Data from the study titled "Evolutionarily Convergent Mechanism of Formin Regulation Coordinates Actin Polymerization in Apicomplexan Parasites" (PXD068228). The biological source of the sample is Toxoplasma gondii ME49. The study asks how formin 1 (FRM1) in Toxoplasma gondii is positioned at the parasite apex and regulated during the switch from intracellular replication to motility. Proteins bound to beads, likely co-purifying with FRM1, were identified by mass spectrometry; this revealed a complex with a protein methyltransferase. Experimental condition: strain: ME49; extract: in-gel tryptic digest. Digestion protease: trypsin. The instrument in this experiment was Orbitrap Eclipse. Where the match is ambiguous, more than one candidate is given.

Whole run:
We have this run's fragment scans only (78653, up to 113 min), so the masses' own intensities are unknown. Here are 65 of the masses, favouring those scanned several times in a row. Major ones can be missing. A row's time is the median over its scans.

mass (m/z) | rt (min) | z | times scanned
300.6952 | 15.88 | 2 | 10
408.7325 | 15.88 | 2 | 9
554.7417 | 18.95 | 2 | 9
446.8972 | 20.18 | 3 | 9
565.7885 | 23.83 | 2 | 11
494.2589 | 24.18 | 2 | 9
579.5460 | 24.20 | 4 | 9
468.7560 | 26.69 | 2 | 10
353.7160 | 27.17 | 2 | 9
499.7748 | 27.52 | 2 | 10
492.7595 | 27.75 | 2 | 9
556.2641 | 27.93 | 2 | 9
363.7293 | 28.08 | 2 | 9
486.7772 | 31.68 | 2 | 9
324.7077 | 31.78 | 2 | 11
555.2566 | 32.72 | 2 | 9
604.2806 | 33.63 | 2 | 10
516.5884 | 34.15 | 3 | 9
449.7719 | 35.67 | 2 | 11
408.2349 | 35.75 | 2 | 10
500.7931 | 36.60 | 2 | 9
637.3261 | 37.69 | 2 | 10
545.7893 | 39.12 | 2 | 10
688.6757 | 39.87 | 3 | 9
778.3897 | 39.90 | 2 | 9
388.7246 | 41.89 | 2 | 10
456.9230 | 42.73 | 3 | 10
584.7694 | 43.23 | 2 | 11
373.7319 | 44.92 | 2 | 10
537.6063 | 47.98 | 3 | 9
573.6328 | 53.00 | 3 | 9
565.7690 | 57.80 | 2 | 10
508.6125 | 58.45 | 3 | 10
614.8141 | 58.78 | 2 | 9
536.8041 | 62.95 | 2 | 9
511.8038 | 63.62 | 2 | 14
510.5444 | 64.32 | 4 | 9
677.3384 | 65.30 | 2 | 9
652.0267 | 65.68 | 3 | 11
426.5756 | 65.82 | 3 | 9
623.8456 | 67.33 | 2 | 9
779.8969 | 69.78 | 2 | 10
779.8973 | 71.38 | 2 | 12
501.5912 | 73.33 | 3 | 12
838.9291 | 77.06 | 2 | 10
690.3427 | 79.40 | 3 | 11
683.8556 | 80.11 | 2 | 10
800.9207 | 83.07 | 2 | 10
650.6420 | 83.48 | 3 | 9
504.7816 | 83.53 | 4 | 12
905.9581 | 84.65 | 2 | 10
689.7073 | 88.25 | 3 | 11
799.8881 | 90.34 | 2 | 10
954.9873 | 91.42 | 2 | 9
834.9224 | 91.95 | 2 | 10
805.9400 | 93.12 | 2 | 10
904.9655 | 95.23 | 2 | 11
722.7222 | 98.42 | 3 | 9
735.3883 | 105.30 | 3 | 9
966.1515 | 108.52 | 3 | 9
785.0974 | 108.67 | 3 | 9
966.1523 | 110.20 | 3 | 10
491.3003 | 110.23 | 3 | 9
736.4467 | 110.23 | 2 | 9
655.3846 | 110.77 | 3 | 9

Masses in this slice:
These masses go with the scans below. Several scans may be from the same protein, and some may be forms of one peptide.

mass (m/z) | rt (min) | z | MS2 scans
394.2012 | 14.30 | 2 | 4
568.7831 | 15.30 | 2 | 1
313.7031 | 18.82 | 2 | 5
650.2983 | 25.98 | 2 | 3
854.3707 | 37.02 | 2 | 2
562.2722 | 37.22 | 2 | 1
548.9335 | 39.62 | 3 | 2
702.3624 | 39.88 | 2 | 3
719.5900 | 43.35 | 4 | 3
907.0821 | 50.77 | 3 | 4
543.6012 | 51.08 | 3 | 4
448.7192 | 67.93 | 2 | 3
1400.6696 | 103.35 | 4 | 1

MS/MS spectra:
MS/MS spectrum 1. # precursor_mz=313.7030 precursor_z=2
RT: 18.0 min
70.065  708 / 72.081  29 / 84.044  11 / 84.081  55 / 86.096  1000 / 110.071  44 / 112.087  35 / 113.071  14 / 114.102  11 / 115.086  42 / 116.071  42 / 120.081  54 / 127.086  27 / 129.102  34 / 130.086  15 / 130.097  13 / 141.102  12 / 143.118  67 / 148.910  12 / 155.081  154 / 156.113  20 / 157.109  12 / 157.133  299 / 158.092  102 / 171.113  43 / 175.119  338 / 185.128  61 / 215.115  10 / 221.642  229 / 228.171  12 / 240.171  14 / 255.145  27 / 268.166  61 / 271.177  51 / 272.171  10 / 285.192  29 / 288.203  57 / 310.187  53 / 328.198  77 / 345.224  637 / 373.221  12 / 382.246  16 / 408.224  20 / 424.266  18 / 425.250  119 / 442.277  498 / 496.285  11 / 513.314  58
Top hit: no reliable match

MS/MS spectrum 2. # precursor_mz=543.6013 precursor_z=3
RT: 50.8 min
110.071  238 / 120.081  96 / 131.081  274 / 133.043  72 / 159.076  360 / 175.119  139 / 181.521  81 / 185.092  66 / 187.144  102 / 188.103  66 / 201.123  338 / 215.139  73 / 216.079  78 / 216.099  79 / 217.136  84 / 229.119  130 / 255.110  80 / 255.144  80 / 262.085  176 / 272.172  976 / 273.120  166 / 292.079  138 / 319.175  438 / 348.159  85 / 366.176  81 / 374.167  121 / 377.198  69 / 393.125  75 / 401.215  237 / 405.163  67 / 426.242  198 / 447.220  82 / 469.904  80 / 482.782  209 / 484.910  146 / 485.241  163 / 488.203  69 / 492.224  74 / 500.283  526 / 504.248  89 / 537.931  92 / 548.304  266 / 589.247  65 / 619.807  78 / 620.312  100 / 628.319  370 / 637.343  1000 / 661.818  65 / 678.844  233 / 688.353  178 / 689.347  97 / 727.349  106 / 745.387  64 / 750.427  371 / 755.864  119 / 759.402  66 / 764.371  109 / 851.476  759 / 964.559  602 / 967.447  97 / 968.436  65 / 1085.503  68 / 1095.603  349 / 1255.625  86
Top hit: TGNTC(+57.02)MLTIHVEPR (99%)
From: SAG-related sequence SRS29C (SRS29C, A0A125YHM6)
Assigned peaks: {"175.119": "y1 +R", "272.172": "y2 +P", "401.215": "y3 +E", "500.283": "y4 +V", "637.343": "y5 +H", "319.175": "y5²⁺", "750.427": "y6 +I", "851.476": "y7 +T", "426.242": "y7²⁺", "964.559": "y8 +L", "482.782": "y8²⁺", "1095.603": "y9 +M", "548.304": "y9²⁺", "1255.625": "y10 +C(+57.02)", "628.319": "y10²⁺", "678.844": "y11²⁺ +T", "764.371": "y13²⁺ +GN", "159.076": "b2 +TG", "273.120": "b3 +N", "374.167": "b4 +T", "255.144": "y2-NH3", "620.312": "y5-NH3", "619.807": "y10-NH3²⁺", "727.349": "y12-NH3²⁺", "755.864": "y13-NH3²⁺", "255.110": "b3-H2O", "131.081": "a2", "537.931": "parent-NH3³⁺", "187.144": "internal LT-CO", "188.103": "internal NT-CO", "201.123": "internal VE-CO", "215.139": "internal LT", "216.099": "internal NT", "229.119": "internal VE", "262.085": "internal TC(+57.02)", "292.079": "internal C(+57.02)M", "366.176": "internal HVE", "393.125": "internal TC(+57.02)M", "405.163": "internal C(+57.02)ML", "110.071": "imm H", "133.043": "imm C(cam)"}

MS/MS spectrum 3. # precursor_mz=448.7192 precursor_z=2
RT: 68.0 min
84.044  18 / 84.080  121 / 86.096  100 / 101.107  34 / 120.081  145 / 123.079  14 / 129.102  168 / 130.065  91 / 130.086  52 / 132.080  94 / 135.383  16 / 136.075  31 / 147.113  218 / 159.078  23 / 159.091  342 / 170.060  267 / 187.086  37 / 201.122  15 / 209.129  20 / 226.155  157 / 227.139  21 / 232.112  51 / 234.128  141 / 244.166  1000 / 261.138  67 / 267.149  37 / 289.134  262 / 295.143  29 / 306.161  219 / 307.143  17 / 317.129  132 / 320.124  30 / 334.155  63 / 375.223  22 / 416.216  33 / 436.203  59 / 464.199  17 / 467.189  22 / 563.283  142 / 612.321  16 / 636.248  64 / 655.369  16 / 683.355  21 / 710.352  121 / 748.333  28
Top hit: WFFGDPK (99%)
From: SAG-related sequence SRS29C (SRS29C, A0A125YHM6)
Assigned peaks: {"147.113": "y1 +K", "244.166": "y2 +P", "416.216": "y4 +GD", "563.283": "y5 +F", "710.352": "y6 +F", "334.155": "b2 +WF", "129.102": "y1-H2O", "130.086": "y1-NH3", "226.155": "y2-H2O", "227.139": "y2-NH3", "306.161": "a2", "267.149": "internal FF-CO", "295.143": "internal FF", "320.124": "internal FGD", "467.189": "internal FFGD", "84.080": "imm K-NH3", "101.107": "imm K", "120.081": "imm F", "159.091": "imm W"}

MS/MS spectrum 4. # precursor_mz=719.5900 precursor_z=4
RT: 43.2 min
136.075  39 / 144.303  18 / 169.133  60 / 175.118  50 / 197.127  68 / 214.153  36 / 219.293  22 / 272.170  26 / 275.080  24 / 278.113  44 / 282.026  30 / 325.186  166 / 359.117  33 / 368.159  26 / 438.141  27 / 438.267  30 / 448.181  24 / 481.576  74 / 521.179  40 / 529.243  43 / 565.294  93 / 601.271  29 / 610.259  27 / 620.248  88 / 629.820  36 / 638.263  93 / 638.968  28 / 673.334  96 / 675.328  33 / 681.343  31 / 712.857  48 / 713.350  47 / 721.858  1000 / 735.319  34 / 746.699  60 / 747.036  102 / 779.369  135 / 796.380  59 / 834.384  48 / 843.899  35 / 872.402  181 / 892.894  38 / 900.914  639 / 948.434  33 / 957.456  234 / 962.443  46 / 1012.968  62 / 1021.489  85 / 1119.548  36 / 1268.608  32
Top hit: YNC(+57.02)TVPVQLGGEDPSEGSRPGGGSGGGKR (99%)
From: SAG-related sequence SRS29C (SRS29C, A0A125YHM6)
Assigned peaks: {"175.118": "y1 +R", "565.294": "y13²⁺", "629.820": "y14²⁺ +E", "673.334": "y15²⁺ +S", "721.858": "y16²⁺ +P", "481.576": "y16³⁺", "779.369": "y17²⁺ +D", "843.899": "y18²⁺ +E", "872.402": "y19²⁺ +G", "900.914": "y20²⁺ +G", "957.456": "y21²⁺ +L", "1021.489": "y22²⁺ +Q", "1119.548": "y24²⁺ +PV", "746.699": "y24³⁺", "278.113": "b2 +YN", "438.141": "b3 +C(+57.02)", "638.263": "b5 +TV", "735.319": "b6 +P", "834.384": "b7 +V", "962.443": "b8 +Q", "712.857": "y16-H2O²⁺", "713.350": "y16-NH3²⁺", "1012.968": "y22-NH3²⁺", "521.179": "b4-H2O", "620.248": "b5-H2O", "169.133": "internal VP-CO", "197.127": "internal VP", "275.080": "internal NC(+57.02)", "325.186": "internal PVQ", "359.117": "internal GGED", "136.075": "imm Y", "747.036": "y24³⁺ M+1"}

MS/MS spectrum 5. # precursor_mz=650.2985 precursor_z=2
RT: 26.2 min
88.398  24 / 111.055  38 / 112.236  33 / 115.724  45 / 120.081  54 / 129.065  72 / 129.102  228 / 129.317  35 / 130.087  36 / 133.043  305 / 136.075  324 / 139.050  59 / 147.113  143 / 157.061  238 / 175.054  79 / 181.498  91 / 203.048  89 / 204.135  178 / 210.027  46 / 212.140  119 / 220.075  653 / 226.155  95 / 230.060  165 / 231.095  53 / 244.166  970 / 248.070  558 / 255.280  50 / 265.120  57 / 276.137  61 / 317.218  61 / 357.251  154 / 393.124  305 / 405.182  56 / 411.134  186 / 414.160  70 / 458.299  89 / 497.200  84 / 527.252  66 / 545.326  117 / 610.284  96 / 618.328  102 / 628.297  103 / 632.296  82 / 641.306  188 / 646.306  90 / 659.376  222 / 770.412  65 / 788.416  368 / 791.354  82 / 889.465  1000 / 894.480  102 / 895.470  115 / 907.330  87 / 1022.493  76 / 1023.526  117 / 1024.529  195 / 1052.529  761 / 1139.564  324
Top hit: C(+57.02)SYTENSTLPK (99%)
From: SAG-related sequence SRS29C (SRS29C, A0A125YHM6)
Assigned peaks: {"147.113": "y1 +K", "244.166": "y2 +P", "357.251": "y3 +L", "458.299": "y4 +T", "545.326": "y5 +S", "659.376": "y6 +N", "788.416": "y7 +E", "889.465": "y8 +T", "1052.529": "y9 +Y", "1139.564": "y10 +S", "248.070": "b2 +C(+57.02)S", "411.134": "b3 +Y", "129.102": "y1-H2O", "130.087": "y1-NH3", "226.155": "y2-H2O", "770.412": "y7-H2O", "230.060": "b2-H2O", "393.124": "b3-H2O", "133.043": "a1", "220.075": "a2", "265.120": "internal YT", "136.075": "imm Y"}

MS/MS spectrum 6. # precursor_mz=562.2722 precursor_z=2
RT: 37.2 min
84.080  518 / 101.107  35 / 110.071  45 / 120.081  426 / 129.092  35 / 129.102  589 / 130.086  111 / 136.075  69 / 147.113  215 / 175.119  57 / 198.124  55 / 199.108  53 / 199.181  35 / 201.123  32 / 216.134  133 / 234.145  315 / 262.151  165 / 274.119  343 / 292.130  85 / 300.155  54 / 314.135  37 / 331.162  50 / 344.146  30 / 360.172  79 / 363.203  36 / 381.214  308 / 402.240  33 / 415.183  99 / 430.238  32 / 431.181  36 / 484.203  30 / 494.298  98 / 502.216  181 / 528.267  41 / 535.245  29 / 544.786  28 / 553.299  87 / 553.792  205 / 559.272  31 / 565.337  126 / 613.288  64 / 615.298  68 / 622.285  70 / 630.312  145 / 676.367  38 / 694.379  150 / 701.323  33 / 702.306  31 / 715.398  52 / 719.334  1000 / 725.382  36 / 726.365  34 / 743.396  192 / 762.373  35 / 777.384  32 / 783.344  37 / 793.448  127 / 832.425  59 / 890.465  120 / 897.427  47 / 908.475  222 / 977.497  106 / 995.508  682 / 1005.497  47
Top hit: GSFLPSSADSR (99%)
From: Manganese resistance 1 protein, putative (TGME49_207910, S8GUY2)
Assigned peaks: {"175.119": "y1 +R", "262.151": "y2 +S", "535.245": "y5 +SAD", "622.285": "y6 +S", "719.334": "y7 +P", "360.172": "y7²⁺", "832.425": "y8 +L", "292.130": "b3 +GSF", "431.181": "y4-NH3", "701.323": "y7-H2O", "702.306": "y7-NH3", "274.119": "b3-H2O", "120.081": "imm F"}

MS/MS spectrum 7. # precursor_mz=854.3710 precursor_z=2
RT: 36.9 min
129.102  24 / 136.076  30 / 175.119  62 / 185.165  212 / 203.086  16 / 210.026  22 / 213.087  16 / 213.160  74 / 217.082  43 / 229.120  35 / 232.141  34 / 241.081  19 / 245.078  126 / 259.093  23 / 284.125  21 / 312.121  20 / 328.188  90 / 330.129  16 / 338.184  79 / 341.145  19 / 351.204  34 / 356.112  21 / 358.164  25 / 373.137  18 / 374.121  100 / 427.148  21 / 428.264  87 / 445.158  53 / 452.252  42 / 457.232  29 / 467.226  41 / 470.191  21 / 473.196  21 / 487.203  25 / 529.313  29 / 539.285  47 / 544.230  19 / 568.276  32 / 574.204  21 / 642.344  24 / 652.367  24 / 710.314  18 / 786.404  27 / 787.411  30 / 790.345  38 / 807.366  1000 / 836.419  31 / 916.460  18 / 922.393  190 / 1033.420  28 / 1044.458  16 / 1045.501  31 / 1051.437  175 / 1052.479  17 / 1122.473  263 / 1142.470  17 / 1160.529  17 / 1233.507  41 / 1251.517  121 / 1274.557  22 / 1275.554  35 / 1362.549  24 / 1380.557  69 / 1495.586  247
Top hit: VIDEEAEDPNEEYR (99%)
From: Manganese resistance 1 protein, putative (TGME49_207910, S8GUY2)
Assigned peaks: {"175.119": "y1 +R", "338.184": "y2 +Y", "467.226": "y3 +E", "710.314": "y5 +NE", "807.366": "y6 +P", "922.393": "y7 +D", "1051.437": "y8 +E", "1122.473": "y9 +A", "1251.517": "y10 +E", "1380.557": "y11 +E", "1495.586": "y12 +D", "213.160": "b2 +VI", "328.188": "b3 +D", "457.232": "b4 +E", "790.345": "y6-NH3", "1033.420": "y8-H2O", "1233.507": "y10-H2O", "1362.549": "y11-H2O", "185.165": "a2", "213.087": "internal DP", "217.082": "internal DE-CO", "229.120": "internal ID", "241.081": "internal EE-H2O", "245.078": "internal DE", "259.093": "internal EE", "312.121": "internal EEA-H2O", "330.129": "internal EEA", "341.145": "internal PNE", "356.112": "internal DEE-H2O", "358.164": "internal IDE", "373.137": "internal NEE", "374.121": "internal DEE", "445.158": "internal DEEA", "470.191": "internal PNEE", "487.203": "internal IDEE", "136.076": "imm Y"}

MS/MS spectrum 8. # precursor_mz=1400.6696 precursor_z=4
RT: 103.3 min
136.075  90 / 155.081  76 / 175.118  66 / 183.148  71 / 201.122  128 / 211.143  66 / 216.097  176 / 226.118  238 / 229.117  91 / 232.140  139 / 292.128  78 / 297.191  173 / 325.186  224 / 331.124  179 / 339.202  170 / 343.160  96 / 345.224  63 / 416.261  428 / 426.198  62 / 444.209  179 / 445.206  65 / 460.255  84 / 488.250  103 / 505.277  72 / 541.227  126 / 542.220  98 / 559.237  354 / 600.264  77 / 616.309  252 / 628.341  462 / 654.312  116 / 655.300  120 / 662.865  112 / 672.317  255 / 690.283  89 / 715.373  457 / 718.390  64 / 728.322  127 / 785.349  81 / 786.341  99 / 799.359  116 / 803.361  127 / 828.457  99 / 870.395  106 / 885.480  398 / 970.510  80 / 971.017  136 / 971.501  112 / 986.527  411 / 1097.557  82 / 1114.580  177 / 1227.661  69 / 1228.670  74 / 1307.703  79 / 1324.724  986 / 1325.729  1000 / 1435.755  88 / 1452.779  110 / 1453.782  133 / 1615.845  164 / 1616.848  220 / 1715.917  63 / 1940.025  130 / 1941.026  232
Top hit: unknown

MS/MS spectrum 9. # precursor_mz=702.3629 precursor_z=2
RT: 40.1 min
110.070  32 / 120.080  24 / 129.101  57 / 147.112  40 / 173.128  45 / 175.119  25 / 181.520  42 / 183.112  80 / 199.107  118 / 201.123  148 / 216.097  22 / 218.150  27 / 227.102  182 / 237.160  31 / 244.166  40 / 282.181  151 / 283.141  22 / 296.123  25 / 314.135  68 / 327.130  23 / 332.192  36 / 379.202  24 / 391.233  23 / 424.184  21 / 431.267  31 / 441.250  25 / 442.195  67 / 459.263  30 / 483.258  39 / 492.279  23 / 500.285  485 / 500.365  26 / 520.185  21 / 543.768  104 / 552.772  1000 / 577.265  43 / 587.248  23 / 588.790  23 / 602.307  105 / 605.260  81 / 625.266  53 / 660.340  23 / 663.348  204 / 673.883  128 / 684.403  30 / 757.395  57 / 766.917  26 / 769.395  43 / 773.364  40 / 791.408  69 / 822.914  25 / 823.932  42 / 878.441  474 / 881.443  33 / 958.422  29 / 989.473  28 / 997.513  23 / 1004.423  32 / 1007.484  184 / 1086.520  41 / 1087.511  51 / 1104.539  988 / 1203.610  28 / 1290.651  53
Top hit: ISVPESQYPANAK (99%)
From: SAG-related sequence SRS29C (SRS29C, A0A125YHM6)
Assigned peaks: {"147.112": "y1 +K", "218.150": "y2 +A", "332.192": "y3 +N", "500.285": "y5 +PA", "663.348": "y6 +Y", "791.408": "y7 +Q", "878.441": "y8 +S", "1007.484": "y9 +E", "1104.539": "y10 +P", "552.772": "y10²⁺", "1203.610": "y11 +V", "602.307": "y11²⁺", "1290.651": "y12 +S", "201.123": "b2 +IS", "129.101": "y1-H2O", "483.258": "y5-NH3", "989.473": "y9-H2O", "1086.520": "y10-H2O", "1087.511": "y10-NH3", "543.768": "y10-H2O²⁺", "183.112": "b2-H2O", "282.181": "b3-H2O", "173.128": "a2", "199.107": "internal PE-CO", "216.097": "internal SQ", "227.102": "internal PE", "283.141": "internal PAN", "296.123": "internal PES-H2O", "314.135": "internal PES", "442.195": "internal PESQ", "605.260": "internal PESQY"}

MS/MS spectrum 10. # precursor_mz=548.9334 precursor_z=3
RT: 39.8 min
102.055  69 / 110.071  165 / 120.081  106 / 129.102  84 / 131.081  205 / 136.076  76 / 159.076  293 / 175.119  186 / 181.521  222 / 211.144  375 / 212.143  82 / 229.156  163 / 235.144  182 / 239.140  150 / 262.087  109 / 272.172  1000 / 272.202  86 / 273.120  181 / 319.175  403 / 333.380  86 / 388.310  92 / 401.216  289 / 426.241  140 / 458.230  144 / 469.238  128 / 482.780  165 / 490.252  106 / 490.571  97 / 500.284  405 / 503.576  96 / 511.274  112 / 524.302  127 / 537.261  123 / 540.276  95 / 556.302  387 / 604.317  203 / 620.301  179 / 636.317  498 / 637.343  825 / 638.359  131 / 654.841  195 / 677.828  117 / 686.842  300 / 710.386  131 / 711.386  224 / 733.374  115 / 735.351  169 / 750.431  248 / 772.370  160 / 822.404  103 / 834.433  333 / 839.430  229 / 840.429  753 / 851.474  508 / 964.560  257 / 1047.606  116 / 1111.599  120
Relative to scan 2, this peptide measures about 16.00 Da heavier. Shared peaks include scan 2's y4, y5, y5²⁺, y6, y7, y7²⁺, y8 and y8²⁺. Moved by the same mass, divided by the ion's charge: scan 2's y9 to 1111.599, y9²⁺ to 556.302, y10²⁺ to 636.317, y11²⁺ to 686.842, y13²⁺ to 772.370.
Top hit: TGNTC(+57.02)M(+15.99)LTIHVEPR (99%)
From: SAG-related sequence SRS29C (SRS29C, A0A125YHM6)
Assigned peaks: {"175.119": "y1 +R", "272.172": "y2 +P", "401.216": "y3 +E", "500.284": "y4 +V", "637.343": "y5 +H", "319.175": "y5²⁺", "750.431": "y6 +I", "851.474": "y7 +T", "426.241": "y7²⁺", "964.560": "y8 +L", "482.780": "y8²⁺", "1111.599": "y9 +M(+15.99)", "556.302": "y9²⁺", "636.317": "y10²⁺ +C(+57.02)", "686.842": "y11²⁺ +T", "458.230": "y11³⁺", "772.370": "y13²⁺ +GN", "159.076": "b2 +TG", "273.120": "b3 +N", "524.302": "y9-CH4SO²⁺", "604.317": "y10-CH4SO²⁺", "654.841": "y11-CH4SO²⁺", "735.351": "y12-NH3²⁺", "131.081": "a2", "262.087": "internal TC(+57.02)", "102.055": "imm E", "110.071": "imm H"}

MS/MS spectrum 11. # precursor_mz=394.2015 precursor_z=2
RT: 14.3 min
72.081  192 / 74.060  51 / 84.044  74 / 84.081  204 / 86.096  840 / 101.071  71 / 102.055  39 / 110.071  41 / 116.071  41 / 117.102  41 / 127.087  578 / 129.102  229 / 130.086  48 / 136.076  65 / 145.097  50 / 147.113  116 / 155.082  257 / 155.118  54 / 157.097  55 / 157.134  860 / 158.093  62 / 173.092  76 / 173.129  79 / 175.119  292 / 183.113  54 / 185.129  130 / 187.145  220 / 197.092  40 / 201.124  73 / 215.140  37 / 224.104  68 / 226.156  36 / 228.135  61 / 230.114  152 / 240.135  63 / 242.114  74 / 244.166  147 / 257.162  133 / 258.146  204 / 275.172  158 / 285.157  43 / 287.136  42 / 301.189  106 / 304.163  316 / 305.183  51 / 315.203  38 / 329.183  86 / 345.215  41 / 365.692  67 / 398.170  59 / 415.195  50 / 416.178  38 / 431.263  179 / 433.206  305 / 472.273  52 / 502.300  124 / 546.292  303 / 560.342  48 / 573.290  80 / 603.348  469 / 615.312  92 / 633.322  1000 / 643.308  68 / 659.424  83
Top hit: GPSLEER (99%)
From: Dense granule protein 6 (GRA6, Q27003)
Assigned peaks: {"175.119": "y1 +R", "304.163": "y2 +E", "433.206": "y3 +E", "546.292": "y4 +L", "633.322": "y5 +S", "365.692": "y6²⁺ +P", "155.082": "b2 +GP", "242.114": "b3 +S", "158.093": "y1-NH3", "287.136": "y2-NH3", "415.195": "y3-H2O", "416.178": "y3-NH3", "615.312": "y5-H2O", "224.104": "b3-H2O", "127.087": "a2", "173.129": "internal SL-CO", "183.113": "internal SL-H2O", "201.124": "internal SL", "84.044": "imm E-H2O", "86.096": "imm L/I", "102.055": "imm E"}

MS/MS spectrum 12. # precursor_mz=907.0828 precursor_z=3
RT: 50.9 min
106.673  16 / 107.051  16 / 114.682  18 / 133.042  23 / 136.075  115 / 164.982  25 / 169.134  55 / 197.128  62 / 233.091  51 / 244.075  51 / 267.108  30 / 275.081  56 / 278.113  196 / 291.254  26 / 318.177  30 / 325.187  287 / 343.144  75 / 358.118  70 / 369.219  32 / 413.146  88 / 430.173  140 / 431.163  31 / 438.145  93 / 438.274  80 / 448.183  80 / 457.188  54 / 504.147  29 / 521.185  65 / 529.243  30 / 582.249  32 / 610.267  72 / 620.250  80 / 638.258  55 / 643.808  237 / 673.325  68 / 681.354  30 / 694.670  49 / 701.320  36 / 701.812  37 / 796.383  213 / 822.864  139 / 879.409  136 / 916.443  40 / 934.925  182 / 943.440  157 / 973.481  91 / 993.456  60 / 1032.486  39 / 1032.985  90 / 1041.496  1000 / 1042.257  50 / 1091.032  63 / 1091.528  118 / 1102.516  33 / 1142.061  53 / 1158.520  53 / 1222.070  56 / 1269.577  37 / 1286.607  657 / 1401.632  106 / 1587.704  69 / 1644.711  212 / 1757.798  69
Compared with scan 4, this peptide measures about 156.10 Da lighter. Recurring here: that scan's b2, b3 and b5. Shifted by that mass, divided by the ion's charge: scan 4's y16²⁺ to 643.808 (y15²⁺ here), y17²⁺ to 701.320 (y16²⁺ here), y20²⁺ to 822.864 (y19²⁺ here), y21²⁺ to 879.409 (y20²⁺ here), y22²⁺ to 943.440 (y21²⁺ here).
Top hit: YNC(+57.02)TVPVQLGGEDPSEGSRPGGGSGGGK (99%)
From: SAG-related sequence SRS29C (SRS29C, A0A125YHM6)
Assigned peaks: {"318.177": "y4", "673.325": "y9", "973.481": "y12 +GSR", "1102.516": "y13 +E", "1286.607": "y15 +PS", "643.808": "y15²⁺", "1401.632": "y16 +D", "701.320": "y16²⁺", "1587.704": "y18 +GE", "1644.711": "y19 +G", "822.864": "y19²⁺", "1757.798": "y20 +L", "879.409": "y20²⁺", "943.440": "y21²⁺ +Q", "1041.496": "y23²⁺ +PV", "1091.032": "y24²⁺ +V", "278.113": "b2 +YN", "438.145": "b3 +C(+57.02)", "638.258": "b5 +TV", "1269.577": "y15-NH3", "934.925": "y21-NH3²⁺", "1032.486": "y23-H2O²⁺", "1032.985": "y23-NH3²⁺", "521.185": "b4-H2O", "620.250": "b5-H2O", "610.267": "a5", "169.134": "internal VP-CO", "197.128": "internal VP", "275.081": "internal NC(+57.02)", "325.187": "internal PVQ", "438.274": "internal PVQL", "133.042": "imm C(cam)", "136.075": "imm Y", "1091.528": "y24²⁺ M+1"}

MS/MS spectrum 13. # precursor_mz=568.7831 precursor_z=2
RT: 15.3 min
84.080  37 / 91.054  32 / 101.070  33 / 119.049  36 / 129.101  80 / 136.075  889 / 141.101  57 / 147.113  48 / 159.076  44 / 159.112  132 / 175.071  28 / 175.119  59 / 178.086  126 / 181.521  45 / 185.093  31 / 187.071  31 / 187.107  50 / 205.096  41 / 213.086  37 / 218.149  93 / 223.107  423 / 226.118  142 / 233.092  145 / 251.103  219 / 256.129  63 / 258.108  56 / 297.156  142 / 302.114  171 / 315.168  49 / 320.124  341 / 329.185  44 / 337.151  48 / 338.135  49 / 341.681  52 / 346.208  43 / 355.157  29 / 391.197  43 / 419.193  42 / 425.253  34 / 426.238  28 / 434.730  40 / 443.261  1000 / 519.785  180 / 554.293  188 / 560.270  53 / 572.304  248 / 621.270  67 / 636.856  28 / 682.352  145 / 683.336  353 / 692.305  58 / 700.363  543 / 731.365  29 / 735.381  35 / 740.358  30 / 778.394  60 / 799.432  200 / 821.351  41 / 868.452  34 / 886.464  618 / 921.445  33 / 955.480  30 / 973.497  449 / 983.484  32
Top hit: YSSVQEPQAK (99%)
From: Dense granule protein 6 (GRA6, Q27003)
Assigned peaks: {"147.113": "y1 +K", "218.149": "y2 +A", "346.208": "y3 +Q", "443.261": "y4 +P", "572.304": "y5 +E", "700.363": "y6 +Q", "799.432": "y7 +V", "886.464": "y8 +S", "973.497": "y9 +S", "251.103": "b2 +YS", "338.135": "b3 +S", "129.101": "y1-H2O", "329.185": "y3-NH3", "425.253": "y4-H2O", "426.238": "y4-NH3", "554.293": "y5-H2O", "682.352": "y6-H2O", "683.336": "y6-NH3", "341.681": "y6-H2O²⁺", "868.452": "y8-H2O", "434.730": "y8-H2O²⁺", "955.480": "y9-H2O", "233.092": "b2-H2O", "320.124": "b3-H2O", "419.193": "b4-H2O", "223.107": "a2", "560.270": "parent-NH3²⁺", "159.112": "internal SV-CO", "175.071": "internal SS", "187.107": "internal SV", "226.118": "internal PQ", "258.108": "internal QE", "297.156": "internal PQA", "315.168": "internal SVQ", "84.080": "imm K-NH3", "101.070": "imm Q", "136.075": "imm Y"}

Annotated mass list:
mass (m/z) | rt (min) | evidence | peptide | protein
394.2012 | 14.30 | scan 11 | GPSLEER | GRA6
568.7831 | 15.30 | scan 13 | YSSVQEPQAK | GRA6
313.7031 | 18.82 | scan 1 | unknown | -
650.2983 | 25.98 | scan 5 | C(+57.02)SYTENSTLPK | SRS29C
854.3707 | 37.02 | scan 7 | VIDEEAEDPNEEYR | Manganese resistance 1 protein, putative (S8GUY2)
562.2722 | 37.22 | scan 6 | GSFLPSSADSR | Manganese resistance 1 protein, putative (S8GUY2)
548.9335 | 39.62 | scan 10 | TGNTC(+57.02)M(+15.99)LTIHVEPR | SRS29C
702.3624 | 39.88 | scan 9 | ISVPESQYPANAK | SRS29C
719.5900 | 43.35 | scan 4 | YNC(+57.02)TVPVQLGGEDPSEGSRPGGGSGGGKR | SRS29C
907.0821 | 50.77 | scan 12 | YNC(+57.02)TVPVQLGGEDPSEGSRPGGGSGGGK | SRS29C
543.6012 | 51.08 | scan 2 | TGNTC(+57.02)MLTIHVEPR | SRS29C
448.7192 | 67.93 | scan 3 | WFFGDPK | SRS29C
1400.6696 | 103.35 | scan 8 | unknown | -

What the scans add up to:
- Scans 2, 3, 4, 5, 9, 10 and 12: 6 peptides of SAG-related sequence SRS29C (SRS29C, A0A125YHM6). These scans cover residues 149-161, 173-186, 197-207, 259-265 and 301-329 of its 372 residues.
- Scans 6 and 7: 2 peptides of Manganese resistance 1 protein, putative (TGME49_207910, S8GUY2). These scans cover residues 92-116 of its 501 residues.
- Scans 11 and 13: 2 peptides of Dense granule protein 6 (GRA6, Q27003). These scans cover residues 116-122 and 132-141 of its 230 residues.